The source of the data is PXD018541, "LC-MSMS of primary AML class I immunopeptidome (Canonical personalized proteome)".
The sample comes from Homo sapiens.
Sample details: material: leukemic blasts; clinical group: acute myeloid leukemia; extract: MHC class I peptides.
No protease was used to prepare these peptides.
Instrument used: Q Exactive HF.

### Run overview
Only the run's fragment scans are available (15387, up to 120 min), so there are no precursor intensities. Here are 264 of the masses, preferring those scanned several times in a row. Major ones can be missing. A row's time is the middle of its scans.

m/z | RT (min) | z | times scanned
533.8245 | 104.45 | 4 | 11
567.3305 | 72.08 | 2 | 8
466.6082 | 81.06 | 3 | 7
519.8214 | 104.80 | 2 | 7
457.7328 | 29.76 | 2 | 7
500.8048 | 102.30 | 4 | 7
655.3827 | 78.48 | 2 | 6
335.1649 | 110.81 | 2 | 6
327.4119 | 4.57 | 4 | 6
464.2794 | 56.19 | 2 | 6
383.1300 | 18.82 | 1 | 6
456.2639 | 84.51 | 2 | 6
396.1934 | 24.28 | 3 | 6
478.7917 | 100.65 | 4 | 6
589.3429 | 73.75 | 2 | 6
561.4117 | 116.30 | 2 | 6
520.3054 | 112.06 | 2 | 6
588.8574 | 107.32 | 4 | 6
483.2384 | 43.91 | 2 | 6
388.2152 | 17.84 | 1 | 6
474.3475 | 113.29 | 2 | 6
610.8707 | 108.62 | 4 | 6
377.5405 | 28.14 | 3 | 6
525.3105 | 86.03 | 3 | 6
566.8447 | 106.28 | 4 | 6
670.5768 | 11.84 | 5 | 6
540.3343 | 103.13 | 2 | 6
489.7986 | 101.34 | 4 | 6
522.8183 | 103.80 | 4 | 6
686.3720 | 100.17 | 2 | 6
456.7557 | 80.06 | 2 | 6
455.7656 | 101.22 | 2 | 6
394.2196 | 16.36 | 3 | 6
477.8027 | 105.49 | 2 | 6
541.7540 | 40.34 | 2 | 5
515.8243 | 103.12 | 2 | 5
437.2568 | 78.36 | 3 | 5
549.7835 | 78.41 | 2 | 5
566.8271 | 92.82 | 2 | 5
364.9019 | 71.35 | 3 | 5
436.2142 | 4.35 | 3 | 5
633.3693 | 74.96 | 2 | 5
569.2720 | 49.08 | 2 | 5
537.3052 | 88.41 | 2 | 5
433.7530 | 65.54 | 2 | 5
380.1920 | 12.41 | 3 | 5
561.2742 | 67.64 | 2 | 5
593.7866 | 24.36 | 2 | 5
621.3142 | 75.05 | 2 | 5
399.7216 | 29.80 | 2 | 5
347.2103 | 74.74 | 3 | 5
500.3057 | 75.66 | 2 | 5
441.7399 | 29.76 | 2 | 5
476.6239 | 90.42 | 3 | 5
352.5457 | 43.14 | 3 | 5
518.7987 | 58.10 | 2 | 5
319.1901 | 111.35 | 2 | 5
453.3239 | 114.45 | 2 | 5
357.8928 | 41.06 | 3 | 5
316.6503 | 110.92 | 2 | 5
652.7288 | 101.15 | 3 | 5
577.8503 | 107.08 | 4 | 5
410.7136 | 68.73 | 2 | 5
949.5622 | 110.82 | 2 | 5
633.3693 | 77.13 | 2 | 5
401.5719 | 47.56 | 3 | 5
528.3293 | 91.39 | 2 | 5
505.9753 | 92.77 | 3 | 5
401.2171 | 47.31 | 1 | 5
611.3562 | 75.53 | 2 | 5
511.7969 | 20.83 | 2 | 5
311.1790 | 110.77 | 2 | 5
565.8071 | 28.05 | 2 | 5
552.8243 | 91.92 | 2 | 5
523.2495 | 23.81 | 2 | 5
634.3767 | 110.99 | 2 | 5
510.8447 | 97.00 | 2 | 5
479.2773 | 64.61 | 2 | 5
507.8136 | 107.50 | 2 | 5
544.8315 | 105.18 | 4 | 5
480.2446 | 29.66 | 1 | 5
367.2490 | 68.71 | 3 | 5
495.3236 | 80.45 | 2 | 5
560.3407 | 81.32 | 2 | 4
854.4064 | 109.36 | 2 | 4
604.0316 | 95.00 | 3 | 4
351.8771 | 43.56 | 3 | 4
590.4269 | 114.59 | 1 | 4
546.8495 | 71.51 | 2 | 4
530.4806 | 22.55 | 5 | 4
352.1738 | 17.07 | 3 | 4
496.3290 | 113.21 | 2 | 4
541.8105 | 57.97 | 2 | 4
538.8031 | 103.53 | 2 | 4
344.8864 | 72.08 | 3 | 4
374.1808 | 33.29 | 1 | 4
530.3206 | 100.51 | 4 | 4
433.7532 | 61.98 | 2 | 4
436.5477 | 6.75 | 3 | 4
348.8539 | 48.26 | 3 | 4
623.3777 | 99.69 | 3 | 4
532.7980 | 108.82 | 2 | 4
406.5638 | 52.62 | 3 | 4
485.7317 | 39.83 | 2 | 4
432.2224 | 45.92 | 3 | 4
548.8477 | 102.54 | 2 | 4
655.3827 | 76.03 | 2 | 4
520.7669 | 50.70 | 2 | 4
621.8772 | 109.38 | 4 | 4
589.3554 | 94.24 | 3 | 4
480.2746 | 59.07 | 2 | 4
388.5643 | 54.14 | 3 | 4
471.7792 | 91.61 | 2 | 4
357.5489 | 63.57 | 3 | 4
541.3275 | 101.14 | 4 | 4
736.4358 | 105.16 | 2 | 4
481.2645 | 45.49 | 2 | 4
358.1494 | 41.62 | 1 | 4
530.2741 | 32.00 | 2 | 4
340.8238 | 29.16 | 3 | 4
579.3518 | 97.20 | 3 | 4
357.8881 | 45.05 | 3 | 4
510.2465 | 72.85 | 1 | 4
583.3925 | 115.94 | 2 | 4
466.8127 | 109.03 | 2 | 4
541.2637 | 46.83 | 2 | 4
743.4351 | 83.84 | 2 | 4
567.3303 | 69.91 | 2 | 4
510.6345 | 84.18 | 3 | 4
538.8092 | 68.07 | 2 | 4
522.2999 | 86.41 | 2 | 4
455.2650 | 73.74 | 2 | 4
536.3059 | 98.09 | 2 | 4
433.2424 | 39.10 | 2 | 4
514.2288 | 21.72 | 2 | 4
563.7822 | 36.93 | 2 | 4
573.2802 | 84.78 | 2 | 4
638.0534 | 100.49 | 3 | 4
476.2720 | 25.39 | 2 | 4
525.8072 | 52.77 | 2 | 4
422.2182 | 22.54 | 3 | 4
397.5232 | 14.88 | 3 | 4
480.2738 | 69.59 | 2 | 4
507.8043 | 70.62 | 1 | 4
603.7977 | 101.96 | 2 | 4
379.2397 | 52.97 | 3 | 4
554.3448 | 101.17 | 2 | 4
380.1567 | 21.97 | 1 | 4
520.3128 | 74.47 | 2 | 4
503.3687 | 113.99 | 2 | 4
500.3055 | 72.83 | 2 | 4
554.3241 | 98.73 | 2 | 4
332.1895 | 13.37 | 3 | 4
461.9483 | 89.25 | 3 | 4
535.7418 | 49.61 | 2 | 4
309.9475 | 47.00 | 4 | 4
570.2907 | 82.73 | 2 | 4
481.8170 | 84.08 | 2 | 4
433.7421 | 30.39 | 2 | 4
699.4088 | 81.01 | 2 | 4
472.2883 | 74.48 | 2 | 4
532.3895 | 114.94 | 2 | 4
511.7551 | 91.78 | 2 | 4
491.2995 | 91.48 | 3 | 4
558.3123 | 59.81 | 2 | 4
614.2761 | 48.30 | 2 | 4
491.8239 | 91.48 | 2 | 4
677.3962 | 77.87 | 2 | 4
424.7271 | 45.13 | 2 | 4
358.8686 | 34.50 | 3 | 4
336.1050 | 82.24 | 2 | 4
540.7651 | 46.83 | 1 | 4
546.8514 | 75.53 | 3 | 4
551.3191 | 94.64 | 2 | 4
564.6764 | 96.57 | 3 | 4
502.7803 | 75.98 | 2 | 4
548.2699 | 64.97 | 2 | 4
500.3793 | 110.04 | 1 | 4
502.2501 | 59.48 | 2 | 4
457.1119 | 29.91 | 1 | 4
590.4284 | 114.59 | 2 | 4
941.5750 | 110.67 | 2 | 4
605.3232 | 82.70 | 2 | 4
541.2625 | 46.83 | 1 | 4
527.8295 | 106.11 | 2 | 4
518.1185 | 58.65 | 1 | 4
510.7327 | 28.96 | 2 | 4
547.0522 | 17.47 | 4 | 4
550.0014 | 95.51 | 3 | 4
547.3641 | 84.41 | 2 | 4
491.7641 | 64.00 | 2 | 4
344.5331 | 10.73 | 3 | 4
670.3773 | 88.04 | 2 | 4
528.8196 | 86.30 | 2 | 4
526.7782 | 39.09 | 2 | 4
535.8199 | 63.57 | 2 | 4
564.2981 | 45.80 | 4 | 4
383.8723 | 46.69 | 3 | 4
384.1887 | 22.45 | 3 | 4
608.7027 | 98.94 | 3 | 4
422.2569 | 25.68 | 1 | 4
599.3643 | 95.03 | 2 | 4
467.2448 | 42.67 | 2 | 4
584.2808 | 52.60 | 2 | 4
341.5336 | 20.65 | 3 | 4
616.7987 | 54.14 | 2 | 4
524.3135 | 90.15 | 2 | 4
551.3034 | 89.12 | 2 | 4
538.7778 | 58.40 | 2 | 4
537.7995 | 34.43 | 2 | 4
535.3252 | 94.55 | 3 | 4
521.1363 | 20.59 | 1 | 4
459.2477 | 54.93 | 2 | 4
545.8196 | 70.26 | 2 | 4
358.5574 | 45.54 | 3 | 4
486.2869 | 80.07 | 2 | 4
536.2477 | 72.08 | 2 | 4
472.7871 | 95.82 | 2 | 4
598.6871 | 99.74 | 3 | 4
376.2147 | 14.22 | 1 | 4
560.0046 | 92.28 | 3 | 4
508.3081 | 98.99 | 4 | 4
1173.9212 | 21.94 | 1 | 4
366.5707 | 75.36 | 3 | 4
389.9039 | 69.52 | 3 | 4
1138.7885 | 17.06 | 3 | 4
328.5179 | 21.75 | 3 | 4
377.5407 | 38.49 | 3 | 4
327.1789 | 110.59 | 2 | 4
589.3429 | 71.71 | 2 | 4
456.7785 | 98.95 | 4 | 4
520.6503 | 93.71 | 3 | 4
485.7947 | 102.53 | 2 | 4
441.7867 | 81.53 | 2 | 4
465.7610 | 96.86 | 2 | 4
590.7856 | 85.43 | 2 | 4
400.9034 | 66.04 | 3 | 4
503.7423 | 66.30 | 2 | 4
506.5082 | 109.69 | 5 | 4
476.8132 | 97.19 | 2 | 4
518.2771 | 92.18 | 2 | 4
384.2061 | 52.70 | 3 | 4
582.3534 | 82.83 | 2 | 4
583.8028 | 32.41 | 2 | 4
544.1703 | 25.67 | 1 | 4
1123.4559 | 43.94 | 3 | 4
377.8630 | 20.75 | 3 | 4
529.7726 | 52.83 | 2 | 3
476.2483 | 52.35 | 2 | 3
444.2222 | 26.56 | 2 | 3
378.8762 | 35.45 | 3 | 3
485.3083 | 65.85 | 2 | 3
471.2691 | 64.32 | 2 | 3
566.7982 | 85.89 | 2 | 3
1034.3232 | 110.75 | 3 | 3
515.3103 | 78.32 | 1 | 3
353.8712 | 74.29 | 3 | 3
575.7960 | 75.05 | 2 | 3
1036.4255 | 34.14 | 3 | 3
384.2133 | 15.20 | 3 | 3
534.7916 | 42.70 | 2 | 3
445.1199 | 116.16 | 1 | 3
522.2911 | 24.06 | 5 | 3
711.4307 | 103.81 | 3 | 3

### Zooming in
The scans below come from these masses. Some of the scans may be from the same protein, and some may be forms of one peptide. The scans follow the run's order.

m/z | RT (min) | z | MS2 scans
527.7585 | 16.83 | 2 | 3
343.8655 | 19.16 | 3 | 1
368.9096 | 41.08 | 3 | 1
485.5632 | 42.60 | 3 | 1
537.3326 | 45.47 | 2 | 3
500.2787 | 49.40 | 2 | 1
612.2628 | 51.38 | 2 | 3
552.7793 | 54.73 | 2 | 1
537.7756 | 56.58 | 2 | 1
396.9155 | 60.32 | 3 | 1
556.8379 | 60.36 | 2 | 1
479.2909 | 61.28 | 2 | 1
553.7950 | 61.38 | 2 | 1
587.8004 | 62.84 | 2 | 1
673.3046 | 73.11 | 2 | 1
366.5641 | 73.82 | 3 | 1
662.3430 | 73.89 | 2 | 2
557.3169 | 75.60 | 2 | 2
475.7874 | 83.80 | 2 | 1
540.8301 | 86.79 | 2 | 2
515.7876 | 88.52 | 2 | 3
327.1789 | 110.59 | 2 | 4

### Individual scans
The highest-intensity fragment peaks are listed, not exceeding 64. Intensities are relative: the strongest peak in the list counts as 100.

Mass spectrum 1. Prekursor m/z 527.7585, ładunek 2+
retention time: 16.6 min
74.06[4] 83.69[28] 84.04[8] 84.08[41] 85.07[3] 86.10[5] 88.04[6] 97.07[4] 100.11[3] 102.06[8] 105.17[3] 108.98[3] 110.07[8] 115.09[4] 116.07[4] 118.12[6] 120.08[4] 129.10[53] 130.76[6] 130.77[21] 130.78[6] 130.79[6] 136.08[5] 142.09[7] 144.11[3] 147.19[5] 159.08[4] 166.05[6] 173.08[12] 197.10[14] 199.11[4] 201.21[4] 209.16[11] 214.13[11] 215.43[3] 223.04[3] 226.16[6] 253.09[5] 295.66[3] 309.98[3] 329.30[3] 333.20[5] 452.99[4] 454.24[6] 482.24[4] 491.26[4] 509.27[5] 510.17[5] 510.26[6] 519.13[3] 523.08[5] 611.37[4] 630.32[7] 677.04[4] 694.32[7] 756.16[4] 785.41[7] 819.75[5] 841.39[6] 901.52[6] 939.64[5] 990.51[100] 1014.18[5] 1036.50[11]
Peptide call: GRFPRSTSM[Oxidation]
Assignment confidence: strong
Next best: none
Protein: SH3 and multiple ankyrin repeat domains protein 3 (SHANK3, Q9BYB0)
Annotation: 166.05 is y1; 253.09 is y2; 694.32 is y6; 841.39 is y7; 214.13 is b2; 102.06 is y1-CH4SO; 630.32 is y6-CH4SO; 197.10 is b2-NH3; 785.41 is b7-NH3; 333.20 is a3; 74.06 is immonium T; 120.08 is immonium F

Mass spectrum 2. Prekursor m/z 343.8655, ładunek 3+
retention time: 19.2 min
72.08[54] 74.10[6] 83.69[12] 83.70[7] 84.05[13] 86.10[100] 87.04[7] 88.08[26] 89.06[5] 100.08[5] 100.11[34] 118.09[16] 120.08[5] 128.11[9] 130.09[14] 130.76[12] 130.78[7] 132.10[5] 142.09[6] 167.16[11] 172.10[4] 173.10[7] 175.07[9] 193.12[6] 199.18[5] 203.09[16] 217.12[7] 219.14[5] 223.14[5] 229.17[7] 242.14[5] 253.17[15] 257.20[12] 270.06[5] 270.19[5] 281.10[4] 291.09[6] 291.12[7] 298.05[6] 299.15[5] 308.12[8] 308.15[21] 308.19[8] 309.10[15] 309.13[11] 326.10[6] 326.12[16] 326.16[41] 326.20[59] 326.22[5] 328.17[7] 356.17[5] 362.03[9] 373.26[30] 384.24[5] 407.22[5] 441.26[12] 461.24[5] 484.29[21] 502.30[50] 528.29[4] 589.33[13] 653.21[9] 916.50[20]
Peptide call: IRNGSERVV
Assignment confidence: very strong
Next best: none
Protein: Clathrin interactor 1 (CLINT1, Q14677)
Annotation: 118.09 is y1; 373.26 is y3; 502.30 is y4; 589.33 is y5; 916.50 is y8; 270.19 is b2; 384.24 is b3; 441.26 is b4; 528.29 is b5; 407.22 is b7++; 100.08 is y1-H2O; 484.29 is y4-H2O; 253.17 is b2-NH3; 328.17 is internal RNG; 72.08 is immonium V; 84.05 is immonium E-H2O; 86.10 is immonium L/I

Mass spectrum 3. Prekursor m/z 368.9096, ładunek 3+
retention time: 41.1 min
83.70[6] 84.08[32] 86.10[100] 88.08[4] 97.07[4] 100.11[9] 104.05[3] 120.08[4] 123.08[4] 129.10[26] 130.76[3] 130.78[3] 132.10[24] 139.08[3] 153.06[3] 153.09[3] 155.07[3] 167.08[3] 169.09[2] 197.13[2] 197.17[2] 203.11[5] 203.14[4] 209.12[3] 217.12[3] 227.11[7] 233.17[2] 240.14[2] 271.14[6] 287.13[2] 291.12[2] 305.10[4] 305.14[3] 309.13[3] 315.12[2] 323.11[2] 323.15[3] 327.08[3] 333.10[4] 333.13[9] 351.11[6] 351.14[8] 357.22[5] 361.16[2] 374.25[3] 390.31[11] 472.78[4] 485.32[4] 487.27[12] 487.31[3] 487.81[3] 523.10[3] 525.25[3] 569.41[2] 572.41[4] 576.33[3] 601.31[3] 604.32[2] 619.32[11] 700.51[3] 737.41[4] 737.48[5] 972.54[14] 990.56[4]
Peptide call: LQYKKKIAL
Assignment confidence: strong
Next best: none
Protein: DCC-interacting protein 13-alpha (APPL1, Q9UKG1)
Annotation: 132.10 is y1; 203.14 is y2; 572.41 is y5; 700.51 is y6; 487.31 is b8++; 487.81 is y8-NH3++; 84.08 is immonium K-NH3; 86.10 is immonium L/I

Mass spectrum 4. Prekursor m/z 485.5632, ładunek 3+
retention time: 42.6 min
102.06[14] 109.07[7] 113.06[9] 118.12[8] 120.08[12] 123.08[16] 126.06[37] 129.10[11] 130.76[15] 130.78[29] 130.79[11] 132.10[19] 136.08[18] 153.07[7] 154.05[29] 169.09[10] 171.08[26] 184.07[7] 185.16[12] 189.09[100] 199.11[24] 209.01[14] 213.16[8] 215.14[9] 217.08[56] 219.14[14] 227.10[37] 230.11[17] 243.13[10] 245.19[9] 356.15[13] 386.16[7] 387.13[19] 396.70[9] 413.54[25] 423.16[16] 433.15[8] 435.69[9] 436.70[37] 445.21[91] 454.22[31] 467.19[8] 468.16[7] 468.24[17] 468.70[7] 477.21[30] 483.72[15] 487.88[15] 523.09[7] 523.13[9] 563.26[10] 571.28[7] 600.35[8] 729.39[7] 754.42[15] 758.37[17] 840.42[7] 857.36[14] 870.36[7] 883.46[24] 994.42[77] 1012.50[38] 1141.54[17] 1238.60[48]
Peptide call: SEPEEESERHIL
Assignment confidence: very strong
Next best: none
Protein: E3 ubiquitin-protein ligase RNF213 (RNF213, Q63HN8)
Annotation: 132.10 is y1; 245.19 is y2; 754.42 is y6; 883.46 is y7; 1012.50 is y8; 1141.54 is y9; 571.28 is y9++; 1238.60 is y10; 413.54 is y10+++; 217.08 is b2; 189.09 is a2; 356.15 is internal EPE; 102.06 is immonium E

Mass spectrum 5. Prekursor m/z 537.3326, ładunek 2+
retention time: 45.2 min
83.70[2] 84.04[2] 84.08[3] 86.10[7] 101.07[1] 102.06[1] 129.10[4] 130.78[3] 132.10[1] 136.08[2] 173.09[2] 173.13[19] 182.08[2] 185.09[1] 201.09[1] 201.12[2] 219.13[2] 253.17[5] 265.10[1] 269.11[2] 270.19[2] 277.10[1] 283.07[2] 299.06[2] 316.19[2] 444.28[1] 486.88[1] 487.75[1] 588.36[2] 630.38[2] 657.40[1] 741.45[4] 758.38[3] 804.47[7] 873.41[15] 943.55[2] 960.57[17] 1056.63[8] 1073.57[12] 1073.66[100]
Peptide call: IRFGRKPSL
Assignment confidence: very strong
Next best: none
Protein: Phosphatidylinositol 3,4,5-trisphosphate-dependent Rac exchanger 1 protein (PREX1, Q8TCU6)
Annotation: 132.10 is y1; 219.13 is y2; 316.19 is y3; 444.28 is y4; 657.40 is y6; 804.47 is y7; 960.57 is y8; 270.19 is b2; 630.38 is b5; 201.12 is y2-H2O; 943.55 is y8-NH3; 253.17 is b2-NH3; 741.45 is b6-NH3; 1073.66 is prec; 84.08 is immonium K-NH3; 86.10 is immonium L/I

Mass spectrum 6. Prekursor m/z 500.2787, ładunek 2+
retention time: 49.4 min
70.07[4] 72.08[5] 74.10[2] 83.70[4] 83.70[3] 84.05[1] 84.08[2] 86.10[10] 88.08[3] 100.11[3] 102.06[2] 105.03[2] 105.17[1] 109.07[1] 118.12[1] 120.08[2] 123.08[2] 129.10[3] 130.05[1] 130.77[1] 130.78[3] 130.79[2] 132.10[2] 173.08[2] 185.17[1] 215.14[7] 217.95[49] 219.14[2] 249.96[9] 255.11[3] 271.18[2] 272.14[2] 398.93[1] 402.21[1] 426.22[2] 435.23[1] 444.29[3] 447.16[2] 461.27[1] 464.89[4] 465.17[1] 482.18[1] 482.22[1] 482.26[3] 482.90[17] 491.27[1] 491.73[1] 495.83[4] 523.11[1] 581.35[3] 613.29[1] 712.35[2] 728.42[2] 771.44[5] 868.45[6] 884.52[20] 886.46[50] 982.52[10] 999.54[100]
Peptide call: DRFHGVRL
Assignment confidence: very strong
Next best: none
Protein: Caspase recruitment domain-containing protein 8 (CARD8, Q9Y2G2)
Annotation: 132.10 is y1; 444.29 is y4; 581.35 is y5; 728.42 is y6; 884.52 is y7; 272.14 is b2; 613.29 is b5; 712.35 is b6; 868.45 is b7; 271.18 is y2-NH3; 255.11 is b2-NH3; 426.22 is b7-NH3++; 491.27 is prec-H2O++; 999.54 is prec; 72.08 is immonium V; 86.10 is immonium L/I; 120.08 is immonium F

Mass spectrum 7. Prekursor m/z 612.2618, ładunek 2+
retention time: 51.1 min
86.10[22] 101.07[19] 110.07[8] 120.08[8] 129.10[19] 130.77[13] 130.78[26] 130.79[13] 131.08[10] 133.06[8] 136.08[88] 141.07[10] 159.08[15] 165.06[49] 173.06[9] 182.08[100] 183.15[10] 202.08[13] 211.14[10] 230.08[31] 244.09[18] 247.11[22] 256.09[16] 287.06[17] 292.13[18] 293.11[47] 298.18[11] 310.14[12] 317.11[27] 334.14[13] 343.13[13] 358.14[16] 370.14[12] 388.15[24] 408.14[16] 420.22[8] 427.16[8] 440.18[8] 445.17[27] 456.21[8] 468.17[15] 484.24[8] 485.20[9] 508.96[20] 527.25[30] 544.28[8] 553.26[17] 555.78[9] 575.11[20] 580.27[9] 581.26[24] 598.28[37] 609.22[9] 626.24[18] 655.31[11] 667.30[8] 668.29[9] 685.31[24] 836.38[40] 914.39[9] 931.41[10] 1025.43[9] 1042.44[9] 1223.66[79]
Peptide call: GTDNPLSGGDQY
Assignment confidence: very strong
Next best: none
Protein: X-ray repair cross-complementing protein 5 (XRCC5, P13010)
Annotation: 182.08 is y1; 310.14 is y2; 626.24 is y6; 836.38 is y8; 159.08 is b2; 388.15 is b4; 485.20 is b5; 598.28 is b6; 685.31 is b7; 914.39 is b10; 1042.44 is b11; 292.13 is y2-H2O; 293.11 is y2-NH3; 408.14 is y3-NH3; 609.22 is y6-NH3; 141.07 is b2-H2O; 256.09 is b3-H2O; 370.14 is b4-H2O; 468.17 is b5-NH3; 580.27 is b6-H2O; 581.26 is b6-NH3; 667.30 is b7-H2O; 668.29 is b7-NH3; 1025.43 is b11-NH3; 131.08 is a2; 173.06 is internal GD; 183.15 is internal PL-CO; 202.08 is internal SGG; 211.14 is internal PL; 230.08 is internal DN; 244.09 is internal DQ; 298.18 is internal PLS; 317.11 is internal SGGD; 358.14 is internal GGDQ; 527.25 is internal PLSGGD; 86.10 is immonium L/I; 101.07 is immonium Q; 136.08 is immonium Y

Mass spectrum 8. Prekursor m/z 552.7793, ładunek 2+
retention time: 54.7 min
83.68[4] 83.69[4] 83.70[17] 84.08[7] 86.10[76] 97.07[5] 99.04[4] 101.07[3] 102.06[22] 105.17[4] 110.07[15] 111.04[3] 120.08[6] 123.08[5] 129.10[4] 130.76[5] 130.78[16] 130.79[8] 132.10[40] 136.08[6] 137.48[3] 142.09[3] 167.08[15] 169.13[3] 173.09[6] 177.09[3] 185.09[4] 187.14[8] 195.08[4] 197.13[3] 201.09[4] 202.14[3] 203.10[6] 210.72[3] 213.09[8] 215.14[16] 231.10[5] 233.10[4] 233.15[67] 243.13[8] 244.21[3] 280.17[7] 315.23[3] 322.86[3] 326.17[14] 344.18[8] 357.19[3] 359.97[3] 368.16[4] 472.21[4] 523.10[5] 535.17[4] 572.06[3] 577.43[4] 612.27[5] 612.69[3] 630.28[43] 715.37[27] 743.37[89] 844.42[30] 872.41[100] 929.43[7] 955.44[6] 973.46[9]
Peptide call: AERDSALETL
Assignment confidence: very strong
Next best: none
Protein: Nuclear mitotic apparatus protein 1 (NUMA1, Q14980)
Annotation: 132.10 is y1; 233.15 is y2; 201.09 is b2; 357.19 is b3; 472.21 is b4; 630.28 is b6; 743.37 is b7; 872.41 is b8; 973.46 is b9; 215.14 is y2-H2O; 344.18 is y3-H2O; 612.27 is b6-H2O; 955.44 is b9-H2O; 173.09 is a2; 715.37 is a7; 844.42 is a8; 203.10 is internal ET-CO; 213.09 is internal ET-H2O; 231.10 is internal ET; 243.13 is internal LE; 86.10 is immonium L/I; 102.06 is immonium E

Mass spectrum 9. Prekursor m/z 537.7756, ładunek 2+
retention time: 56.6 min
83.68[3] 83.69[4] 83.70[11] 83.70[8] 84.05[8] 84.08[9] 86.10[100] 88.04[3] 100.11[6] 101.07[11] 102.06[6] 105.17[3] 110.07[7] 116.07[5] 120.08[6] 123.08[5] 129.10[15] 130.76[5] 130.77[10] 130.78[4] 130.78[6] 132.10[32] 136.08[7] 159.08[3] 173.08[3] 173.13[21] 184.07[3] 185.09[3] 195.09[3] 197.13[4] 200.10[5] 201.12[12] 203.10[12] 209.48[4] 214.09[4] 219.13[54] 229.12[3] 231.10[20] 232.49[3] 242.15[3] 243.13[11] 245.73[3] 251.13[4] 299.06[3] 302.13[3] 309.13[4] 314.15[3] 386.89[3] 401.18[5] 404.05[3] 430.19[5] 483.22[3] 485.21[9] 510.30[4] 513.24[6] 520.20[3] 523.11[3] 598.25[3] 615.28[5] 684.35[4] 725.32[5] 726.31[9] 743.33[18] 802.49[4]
Peptide call: TEAQANQISL
Assignment confidence: very strong
Next best: none
Protein: COMM domain-containing protein 9 (COMMD9, Q9P000)
Annotation: 132.10 is y1; 219.13 is y2; 231.10 is b2; 302.13 is b3; 430.19 is b4; 615.28 is b6; 743.33 is b7; 201.12 is y2-H2O; 483.22 is b5-H2O; 598.25 is b6-NH3; 725.32 is b7-H2O; 726.31 is b7-NH3; 203.10 is a2; 200.10 is internal AQ; 242.15 is internal QI; 314.15 is internal QAN; 84.05 is immonium E-H2O; 86.10 is immonium L/I; 101.07 is immonium Q; 102.06 is immonium E

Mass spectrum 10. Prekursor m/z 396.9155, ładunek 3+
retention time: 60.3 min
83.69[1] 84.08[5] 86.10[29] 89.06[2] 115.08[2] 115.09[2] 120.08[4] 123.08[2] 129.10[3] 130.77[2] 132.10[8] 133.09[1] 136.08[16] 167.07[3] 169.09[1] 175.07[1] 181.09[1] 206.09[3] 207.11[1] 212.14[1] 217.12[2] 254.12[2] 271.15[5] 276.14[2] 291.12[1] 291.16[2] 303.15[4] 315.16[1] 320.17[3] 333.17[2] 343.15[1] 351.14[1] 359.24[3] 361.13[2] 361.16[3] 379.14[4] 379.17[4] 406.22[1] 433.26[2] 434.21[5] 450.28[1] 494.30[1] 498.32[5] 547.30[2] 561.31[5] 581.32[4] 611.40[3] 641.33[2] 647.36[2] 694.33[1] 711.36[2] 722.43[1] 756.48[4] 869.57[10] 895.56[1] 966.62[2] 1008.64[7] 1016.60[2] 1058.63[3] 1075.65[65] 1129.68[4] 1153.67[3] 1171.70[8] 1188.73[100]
Peptide call: YRLQLRARL
Assignment confidence: very strong
Next best: none
Protein: Thrombopoietin receptor (MPL, P40238)
Annotation: 132.10 is y1; 359.24 is y3; 756.48 is y6; 869.57 is y7; 320.17 is b2; 433.26 is b3; 561.31 is b4; 498.32 is y4-NH3; 611.40 is y5-NH3; 1008.64 is y8-NH3; 303.15 is b2-NH3; 1188.73 is prec; 86.10 is immonium L/I; 136.08 is immonium Y
Another precursor seems to contribute: NRYIM[Oxidation]KSFL [z=3] - 271.15 is b2; 434.21 is b3; 494.30 is y4; 547.30 is b4; 641.33 is y5; 694.33 is b5

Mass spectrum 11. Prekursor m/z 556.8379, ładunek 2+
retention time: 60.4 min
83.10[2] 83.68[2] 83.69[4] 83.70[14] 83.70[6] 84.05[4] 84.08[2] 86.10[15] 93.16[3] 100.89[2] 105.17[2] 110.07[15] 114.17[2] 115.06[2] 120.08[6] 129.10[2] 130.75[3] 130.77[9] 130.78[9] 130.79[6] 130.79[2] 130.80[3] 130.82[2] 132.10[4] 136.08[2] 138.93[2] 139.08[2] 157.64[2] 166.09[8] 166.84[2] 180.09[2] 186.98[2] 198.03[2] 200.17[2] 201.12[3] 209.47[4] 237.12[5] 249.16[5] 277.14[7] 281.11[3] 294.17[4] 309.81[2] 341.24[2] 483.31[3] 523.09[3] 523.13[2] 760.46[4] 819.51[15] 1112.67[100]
Peptide call: HRLTRLVAF
Assignment confidence: strong
Next best: none
Protein: COMM domain-containing protein 9 (COMMD9, Q9P000)
Annotation: 166.09 is y1; 237.12 is y2; 819.51 is y7; 294.17 is b2; 277.14 is b2-NH3; 760.46 is b6-NH3; 1112.67 is prec; 86.10 is immonium L/I; 110.07 is immonium H; 120.08 is immonium F

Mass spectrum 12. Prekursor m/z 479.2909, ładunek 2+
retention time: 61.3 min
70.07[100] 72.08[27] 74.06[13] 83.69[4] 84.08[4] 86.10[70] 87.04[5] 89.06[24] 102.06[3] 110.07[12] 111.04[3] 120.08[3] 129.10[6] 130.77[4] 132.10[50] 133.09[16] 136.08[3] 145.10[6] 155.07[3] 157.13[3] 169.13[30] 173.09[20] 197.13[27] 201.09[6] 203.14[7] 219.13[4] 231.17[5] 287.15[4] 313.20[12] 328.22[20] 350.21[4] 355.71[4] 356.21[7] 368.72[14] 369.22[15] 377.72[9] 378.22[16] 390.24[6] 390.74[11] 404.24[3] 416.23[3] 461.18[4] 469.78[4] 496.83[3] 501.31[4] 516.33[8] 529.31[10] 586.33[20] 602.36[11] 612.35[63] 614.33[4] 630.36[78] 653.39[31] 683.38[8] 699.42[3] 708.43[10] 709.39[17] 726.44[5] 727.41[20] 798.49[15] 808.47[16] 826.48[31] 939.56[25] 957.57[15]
Peptide call: TRASITPVL
Assignment confidence: very strong
Next best: none
Protein: Protein FAM13B (FAM13B, Q9NYF5)
Annotation: 132.10 is y1; 231.17 is y2; 328.22 is y3; 416.23 is b4; 529.31 is b5; 630.36 is b6; 727.41 is b7; 826.48 is b8; 612.35 is b6-H2O; 808.47 is b8-H2O; 74.06 is a1; 501.31 is a5; 602.36 is a6; 699.42 is a7; 798.49 is a8; 169.13 is internal PV-CO; 197.13 is internal PV; 70.07 is immonium P; 72.08 is immonium V; 86.10 is immonium L/I

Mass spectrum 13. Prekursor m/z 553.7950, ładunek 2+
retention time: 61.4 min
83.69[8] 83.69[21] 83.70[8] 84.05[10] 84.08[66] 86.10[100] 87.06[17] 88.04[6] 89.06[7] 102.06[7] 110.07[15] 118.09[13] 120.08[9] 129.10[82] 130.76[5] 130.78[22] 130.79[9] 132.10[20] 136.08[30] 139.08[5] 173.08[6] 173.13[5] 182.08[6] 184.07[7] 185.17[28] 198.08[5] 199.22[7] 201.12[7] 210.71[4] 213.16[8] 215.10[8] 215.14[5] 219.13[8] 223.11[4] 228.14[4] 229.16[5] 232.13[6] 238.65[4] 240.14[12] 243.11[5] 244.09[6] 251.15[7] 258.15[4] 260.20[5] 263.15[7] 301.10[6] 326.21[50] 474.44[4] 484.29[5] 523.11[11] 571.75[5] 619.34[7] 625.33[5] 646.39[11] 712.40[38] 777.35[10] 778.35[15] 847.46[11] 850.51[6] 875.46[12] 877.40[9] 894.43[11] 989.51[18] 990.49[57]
Peptide call: VLDRIDYNV
Assignment confidence: strong
Next best: none
Protein: Syntaxin-16 (STX16, O14662)
Annotation: 118.09 is y1; 232.13 is y2; 894.43 is y7; 213.16 is b2; 484.29 is b4; 712.40 is b6; 875.46 is b7; 989.51 is b8; 215.10 is y2-NH3; 877.40 is y7-NH3; 990.49 is y8-NH3; 185.17 is a2; 86.10 is immonium L/I; 87.06 is immonium N; 88.04 is immonium D; 136.08 is immonium Y

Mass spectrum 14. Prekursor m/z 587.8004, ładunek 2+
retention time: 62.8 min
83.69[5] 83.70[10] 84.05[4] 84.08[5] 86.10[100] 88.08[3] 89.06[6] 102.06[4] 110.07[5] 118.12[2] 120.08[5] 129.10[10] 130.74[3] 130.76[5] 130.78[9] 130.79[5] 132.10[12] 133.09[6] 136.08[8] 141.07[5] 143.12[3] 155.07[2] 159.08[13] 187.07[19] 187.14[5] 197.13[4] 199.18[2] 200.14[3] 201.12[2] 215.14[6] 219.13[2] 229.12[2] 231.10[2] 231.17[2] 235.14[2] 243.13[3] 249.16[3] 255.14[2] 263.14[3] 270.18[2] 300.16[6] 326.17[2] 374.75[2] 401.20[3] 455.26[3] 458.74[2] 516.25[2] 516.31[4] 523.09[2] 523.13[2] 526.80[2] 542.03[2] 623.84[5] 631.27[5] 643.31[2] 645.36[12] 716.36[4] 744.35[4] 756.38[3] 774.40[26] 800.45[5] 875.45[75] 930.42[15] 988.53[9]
Peptide call: GEITEERDIL
Assignment confidence: very strong
Next best: none
Protein: Calcium-binding and coiled-coil domain-containing protein 1 (CALCOCO1, Q9P1Z2)
Annotation: 132.10 is y1; 516.31 is y4; 645.36 is y5; 774.40 is y6; 875.45 is y7; 988.53 is y8; 187.07 is b2; 300.16 is b3; 401.20 is b4; 930.42 is b8; 159.08 is a2; 187.14 is internal IT-CO; 197.13 is internal IT-H2O; 201.12 is internal DI-CO; 215.14 is internal IT; 229.12 is internal DI; 231.10 is internal TE; 243.13 is internal EI; 516.25 is internal TEER; 84.05 is immonium E-H2O; 86.10 is immonium L/I; 102.06 is immonium E

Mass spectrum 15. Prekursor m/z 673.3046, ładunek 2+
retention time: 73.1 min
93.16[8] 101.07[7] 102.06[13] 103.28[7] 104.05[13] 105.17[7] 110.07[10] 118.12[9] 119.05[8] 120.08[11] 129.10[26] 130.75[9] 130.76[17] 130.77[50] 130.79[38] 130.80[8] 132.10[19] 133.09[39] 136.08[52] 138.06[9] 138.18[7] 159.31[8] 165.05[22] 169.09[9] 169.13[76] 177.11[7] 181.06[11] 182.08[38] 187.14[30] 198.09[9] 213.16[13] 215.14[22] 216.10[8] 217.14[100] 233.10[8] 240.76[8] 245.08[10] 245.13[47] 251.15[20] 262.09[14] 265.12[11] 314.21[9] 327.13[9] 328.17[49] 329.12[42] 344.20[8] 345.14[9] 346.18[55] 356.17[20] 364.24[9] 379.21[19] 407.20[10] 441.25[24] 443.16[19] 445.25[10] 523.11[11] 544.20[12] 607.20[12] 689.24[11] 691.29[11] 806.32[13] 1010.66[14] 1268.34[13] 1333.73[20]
Peptide call: IMTLVDETNM[Oxidation]Y
Assignment confidence: very strong
Next best: none
Protein: Prefoldin subunit 1 (PFDN1, O60925)
Annotation: 182.08 is y1; 329.12 is y2; 443.16 is y3; 544.20 is y4; 245.13 is b2; 346.18 is b3; 265.12 is y2-CH4SO; 328.17 is b3-H2O; 441.25 is b4-H2O; 217.14 is a2; 314.21 is internal TLV; 327.13 is internal ETN-H2O; 345.14 is internal ETN; 445.25 is internal MTLV; 102.06 is immonium E; 104.05 is immonium M; 136.08 is immonium Y

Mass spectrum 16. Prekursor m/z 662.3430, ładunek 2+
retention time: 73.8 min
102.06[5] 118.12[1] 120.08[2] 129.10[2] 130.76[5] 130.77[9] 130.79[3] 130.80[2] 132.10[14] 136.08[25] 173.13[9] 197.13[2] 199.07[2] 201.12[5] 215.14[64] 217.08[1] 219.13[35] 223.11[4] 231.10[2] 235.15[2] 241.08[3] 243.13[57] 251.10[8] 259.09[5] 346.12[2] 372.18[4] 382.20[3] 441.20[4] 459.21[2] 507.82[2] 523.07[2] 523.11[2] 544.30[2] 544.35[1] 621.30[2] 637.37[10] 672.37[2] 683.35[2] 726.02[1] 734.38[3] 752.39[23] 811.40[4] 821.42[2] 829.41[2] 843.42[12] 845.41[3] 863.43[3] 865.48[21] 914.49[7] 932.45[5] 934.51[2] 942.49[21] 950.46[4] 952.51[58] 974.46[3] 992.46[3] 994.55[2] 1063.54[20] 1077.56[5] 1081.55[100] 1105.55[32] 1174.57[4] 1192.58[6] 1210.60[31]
Peptide call: IEESIDRVYSL
Assignment confidence: very strong
Next best: none
Protein: DNA replication licensing factor MCM6 (MCM6, Q14566)
Annotation: 132.10 is y1; 219.13 is y2; 382.20 is y3; 637.37 is y5; 752.39 is y6; 865.48 is y7; 952.51 is y8; 1081.55 is y9; 1210.60 is y10; 243.13 is b2; 372.18 is b3; 459.21 is b4; 843.42 is b7; 942.49 is b8; 1105.55 is b9; 1192.58 is b10; 201.12 is y2-H2O; 734.38 is y6-H2O; 934.51 is y8-H2O; 1063.54 is y9-H2O; 441.20 is b4-H2O; 1174.57 is b10-H2O; 215.14 is a2; 914.49 is a8; 1077.56 is a9; 199.07 is internal ES-H2O; 217.08 is internal ES; 223.11 is internal YS-CO; 231.10 is internal EE-CO; 241.08 is internal EE-H2O; 251.10 is internal YS; 259.09 is internal EE; 346.12 is internal EES; 102.06 is immonium E; 136.08 is immonium Y

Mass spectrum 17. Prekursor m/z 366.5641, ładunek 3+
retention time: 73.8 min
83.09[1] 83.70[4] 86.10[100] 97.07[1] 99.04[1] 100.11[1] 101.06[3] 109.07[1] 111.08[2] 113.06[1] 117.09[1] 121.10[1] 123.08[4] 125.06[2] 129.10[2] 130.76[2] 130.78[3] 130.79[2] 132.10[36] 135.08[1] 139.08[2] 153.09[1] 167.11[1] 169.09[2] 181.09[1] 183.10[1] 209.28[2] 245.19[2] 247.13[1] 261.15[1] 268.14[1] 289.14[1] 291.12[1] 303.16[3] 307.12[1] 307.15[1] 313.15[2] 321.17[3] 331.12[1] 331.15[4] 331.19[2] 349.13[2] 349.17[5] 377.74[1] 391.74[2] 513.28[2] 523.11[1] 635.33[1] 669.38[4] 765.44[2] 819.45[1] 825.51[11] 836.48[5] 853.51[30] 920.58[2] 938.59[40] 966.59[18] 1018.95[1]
Peptide call: QRIDRLALL
Assignment confidence: very strong
Next best: none
Protein: Nuclear mitotic apparatus protein 1 (NUMA1, Q14980)
Annotation: 132.10 is y1; 245.19 is y2; 513.28 is b4; 669.38 is b5; 391.74 is b6++; 853.51 is b7; 966.59 is b8; 268.14 is b2-NH3; 765.44 is b6-NH3; 836.48 is b7-NH3; 825.51 is a7; 938.59 is a8; 86.10 is immonium L/I

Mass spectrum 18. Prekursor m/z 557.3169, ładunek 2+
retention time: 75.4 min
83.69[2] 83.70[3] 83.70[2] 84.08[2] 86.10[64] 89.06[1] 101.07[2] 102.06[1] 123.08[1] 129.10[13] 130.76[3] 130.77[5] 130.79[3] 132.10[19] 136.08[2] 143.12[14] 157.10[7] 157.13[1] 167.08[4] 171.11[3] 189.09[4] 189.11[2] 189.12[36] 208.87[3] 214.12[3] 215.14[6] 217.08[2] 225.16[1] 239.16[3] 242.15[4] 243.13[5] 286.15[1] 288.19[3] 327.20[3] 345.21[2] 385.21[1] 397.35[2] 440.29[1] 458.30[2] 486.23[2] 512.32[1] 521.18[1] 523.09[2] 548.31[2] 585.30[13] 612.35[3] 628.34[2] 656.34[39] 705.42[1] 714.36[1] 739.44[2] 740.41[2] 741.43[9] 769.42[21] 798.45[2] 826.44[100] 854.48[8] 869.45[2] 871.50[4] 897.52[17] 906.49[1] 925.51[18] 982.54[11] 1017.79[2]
Peptide call: REEAVALGVGL
Assignment confidence: very strong
Next best: none
Protein: Phosphatidylinositol 3,4,5-trisphosphate-dependent Rac exchanger 1 protein (PREX1, Q8TCU6)
Annotation: 132.10 is y1; 189.12 is y2; 288.19 is y3; 345.21 is y4; 458.30 is y5; 286.15 is b2; 486.23 is b4; 585.30 is b5; 656.34 is b6; 769.42 is b7; 385.21 is b7++; 826.44 is b8; 925.51 is b9; 982.54 is b10; 171.11 is y2-H2O; 327.20 is y4-H2O; 628.34 is a6; 741.43 is a7; 798.45 is a8; 897.52 is a9; 548.31 is prec-H2O++; 129.10 is internal GV-CO; 157.10 is internal GV; 214.12 is internal GVG; 242.15 is internal AVA; 86.10 is immonium L/I; 102.06 is immonium E

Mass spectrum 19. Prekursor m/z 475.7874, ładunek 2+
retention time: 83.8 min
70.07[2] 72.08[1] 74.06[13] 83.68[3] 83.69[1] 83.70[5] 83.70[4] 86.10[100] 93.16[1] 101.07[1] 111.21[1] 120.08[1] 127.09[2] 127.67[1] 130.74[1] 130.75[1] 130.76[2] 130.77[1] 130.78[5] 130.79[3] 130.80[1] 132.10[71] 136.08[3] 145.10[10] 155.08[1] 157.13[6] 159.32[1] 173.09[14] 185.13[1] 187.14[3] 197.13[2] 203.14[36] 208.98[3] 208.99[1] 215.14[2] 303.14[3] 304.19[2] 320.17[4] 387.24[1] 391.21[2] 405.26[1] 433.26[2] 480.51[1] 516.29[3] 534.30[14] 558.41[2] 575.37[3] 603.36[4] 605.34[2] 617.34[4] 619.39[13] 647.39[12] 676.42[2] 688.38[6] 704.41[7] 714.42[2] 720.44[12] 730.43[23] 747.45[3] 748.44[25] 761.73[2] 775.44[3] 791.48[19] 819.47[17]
Peptide call: YRLTITAL
Assignment confidence: very strong
Next best: none
Protein: MORC family CW-type zinc finger protein 3 (MORC3, Q14149)
Annotation: 132.10 is y1; 203.14 is y2; 304.19 is y3; 320.17 is b2; 433.26 is b3; 534.30 is b4; 647.39 is b5; 748.44 is b6; 819.47 is b7; 185.13 is y2-H2O; 303.14 is b2-NH3; 516.29 is b4-H2O; 730.43 is b6-H2O; 405.26 is a3; 619.39 is a5; 720.44 is a6; 791.48 is a7; 145.10 is internal TA-CO; 155.08 is internal TA-H2O; 173.09 is internal TA; 187.14 is internal LT-CO; 197.13 is internal LT-H2O; 215.14 is internal LT; 74.06 is immonium T; 86.10 is immonium L/I; 136.08 is immonium Y

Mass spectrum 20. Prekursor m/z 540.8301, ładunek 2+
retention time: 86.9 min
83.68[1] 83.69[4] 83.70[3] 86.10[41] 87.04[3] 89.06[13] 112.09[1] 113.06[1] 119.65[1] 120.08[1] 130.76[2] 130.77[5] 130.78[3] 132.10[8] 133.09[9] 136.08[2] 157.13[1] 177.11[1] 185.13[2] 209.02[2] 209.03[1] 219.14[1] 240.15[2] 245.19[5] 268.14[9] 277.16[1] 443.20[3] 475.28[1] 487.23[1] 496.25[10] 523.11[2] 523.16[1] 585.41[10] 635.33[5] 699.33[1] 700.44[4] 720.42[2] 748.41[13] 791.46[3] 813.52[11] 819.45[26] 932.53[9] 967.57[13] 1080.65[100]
Relative to scan 17, the neutral mass is about 17.02 Da lighter. Shared peaks include scan 17's y1 and y2. Shifted by that mass: scan 17's b4 to 496.25.
Peptide call: [Gln->pyro-Glu]-QRIDRLALL
Assignment confidence: very strong
Next best: none
Protein: Nuclear mitotic apparatus protein 1 (NUMA1, Q14980)
Annotation: 132.10 is y1; 245.19 is y2; 585.41 is y5; 700.44 is y6; 813.52 is y7; 268.14 is b2; 496.25 is b4; 475.28 is b8++; 635.33 is b5-NH3; 748.41 is b6-NH3; 819.45 is b7-NH3; 932.53 is b8-NH3; 240.15 is a2; 1080.65 is prec; 157.13 is internal LA-CO; 185.13 is internal LA; 86.10 is immonium L/I; 112.09 is immonium R-NH3

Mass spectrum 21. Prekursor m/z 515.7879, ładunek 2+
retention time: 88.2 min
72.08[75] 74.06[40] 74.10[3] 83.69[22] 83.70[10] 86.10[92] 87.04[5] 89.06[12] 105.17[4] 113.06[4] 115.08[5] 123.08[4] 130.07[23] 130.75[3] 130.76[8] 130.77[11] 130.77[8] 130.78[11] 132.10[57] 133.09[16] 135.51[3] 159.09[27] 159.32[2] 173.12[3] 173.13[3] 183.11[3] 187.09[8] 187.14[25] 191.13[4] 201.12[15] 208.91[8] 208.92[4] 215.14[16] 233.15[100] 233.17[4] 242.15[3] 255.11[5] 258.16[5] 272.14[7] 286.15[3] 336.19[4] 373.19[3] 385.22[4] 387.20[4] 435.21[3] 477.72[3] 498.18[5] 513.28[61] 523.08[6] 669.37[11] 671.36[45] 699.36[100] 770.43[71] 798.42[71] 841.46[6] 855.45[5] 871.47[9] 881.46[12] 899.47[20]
Peptide call: DRLQWVTI
Assignment confidence: strong
Next best: none
Protein: Sorting nexin-17 (SNX17, Q15036)
Annotation: 132.10 is y1; 233.15 is y2; 272.14 is b2; 385.22 is b3; 513.28 is b4; 699.36 is b5; 798.42 is b6; 899.47 is b7; 215.14 is y2-H2O; 255.11 is b2-NH3; 881.46 is b7-H2O; 671.36 is a5; 770.43 is a6; 871.47 is a7; 173.13 is internal VT-CO; 183.11 is internal VT-H2O; 201.12 is internal VT; 242.15 is internal LQ; 258.16 is internal WV-CO; 286.15 is internal WV; 387.20 is internal WVT; 72.08 is immonium V; 74.06 is immonium T; 86.10 is immonium L/I; 159.09 is immonium W

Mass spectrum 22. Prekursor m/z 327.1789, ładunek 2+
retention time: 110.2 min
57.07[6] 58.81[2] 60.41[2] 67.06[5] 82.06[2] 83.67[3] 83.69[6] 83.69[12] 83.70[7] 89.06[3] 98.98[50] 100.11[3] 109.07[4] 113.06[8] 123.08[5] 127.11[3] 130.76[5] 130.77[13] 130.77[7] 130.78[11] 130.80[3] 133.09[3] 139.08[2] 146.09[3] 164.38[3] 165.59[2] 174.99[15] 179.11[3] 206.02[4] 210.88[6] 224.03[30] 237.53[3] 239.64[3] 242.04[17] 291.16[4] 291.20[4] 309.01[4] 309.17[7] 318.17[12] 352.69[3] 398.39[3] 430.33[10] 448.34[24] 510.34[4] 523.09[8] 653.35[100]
Peptide call: not identified

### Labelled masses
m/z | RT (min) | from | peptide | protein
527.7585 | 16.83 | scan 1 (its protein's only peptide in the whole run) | GRFPRSTSM[Oxidation] | SHANK3 (rests on one peptide)
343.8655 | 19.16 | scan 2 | IRNGSERVV | CLINT1
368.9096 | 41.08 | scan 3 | LQYKKKIAL | APPL1
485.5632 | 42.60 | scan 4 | SEPEEESERHIL | RNF213
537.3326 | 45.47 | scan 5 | IRFGRKPSL | PREX1
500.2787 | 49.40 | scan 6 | DRFHGVRL | CARD8
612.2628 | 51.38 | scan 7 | GTDNPLSGGDQY | XRCC5
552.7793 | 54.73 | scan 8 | AERDSALETL | NUMA1
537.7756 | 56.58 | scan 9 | TEAQANQISL | COMMD9
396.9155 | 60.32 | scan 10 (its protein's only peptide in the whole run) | YRLQLRARL | MPL (rests on one peptide)
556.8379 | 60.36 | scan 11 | HRLTRLVAF | COMMD9
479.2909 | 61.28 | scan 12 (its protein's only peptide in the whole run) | TRASITPVL | FAM13B (rests on one peptide)
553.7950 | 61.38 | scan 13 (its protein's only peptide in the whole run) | VLDRIDYNV | STX16 (rests on one peptide)
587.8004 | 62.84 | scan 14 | GEITEERDIL | CALCOCO1
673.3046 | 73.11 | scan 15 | IMTLVDETNM[Oxidation]Y | PFDN1
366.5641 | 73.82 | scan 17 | QRIDRLALL | NUMA1
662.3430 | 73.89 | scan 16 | IEESIDRVYSL | MCM6
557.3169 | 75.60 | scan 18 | REEAVALGVGL | PREX1
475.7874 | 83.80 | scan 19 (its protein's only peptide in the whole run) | YRLTITAL | MORC3 (rests on one peptide)
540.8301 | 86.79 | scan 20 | [Gln->pyro-Glu]-QRIDRLALL | NUMA1
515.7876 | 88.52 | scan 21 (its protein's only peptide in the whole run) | DRLQWVTI | SNX17 (rests on one peptide)
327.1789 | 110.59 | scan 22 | no label | -

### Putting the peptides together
- Scans 5 and 18: 2 peptides of Phosphatidylinositol 3,4,5-trisphosphate-dependent Rac exchanger 1 protein (PREX1, Q8TCU6). These scans cover residues 561-571 and 994-1002 of its 1659 residues.
- Scans 8, 17 and 20: 2 peptides of Nuclear mitotic apparatus protein 1 (NUMA1, Q14980). These scans cover residues 256-264 and 1158-1167 of its 2115 residues.
- Scans 9 and 11: 2 peptides of COMM domain-containing protein 9 (COMMD9, Q9P000). These scans cover residues 65-73 and 111-120 of its 198 residues.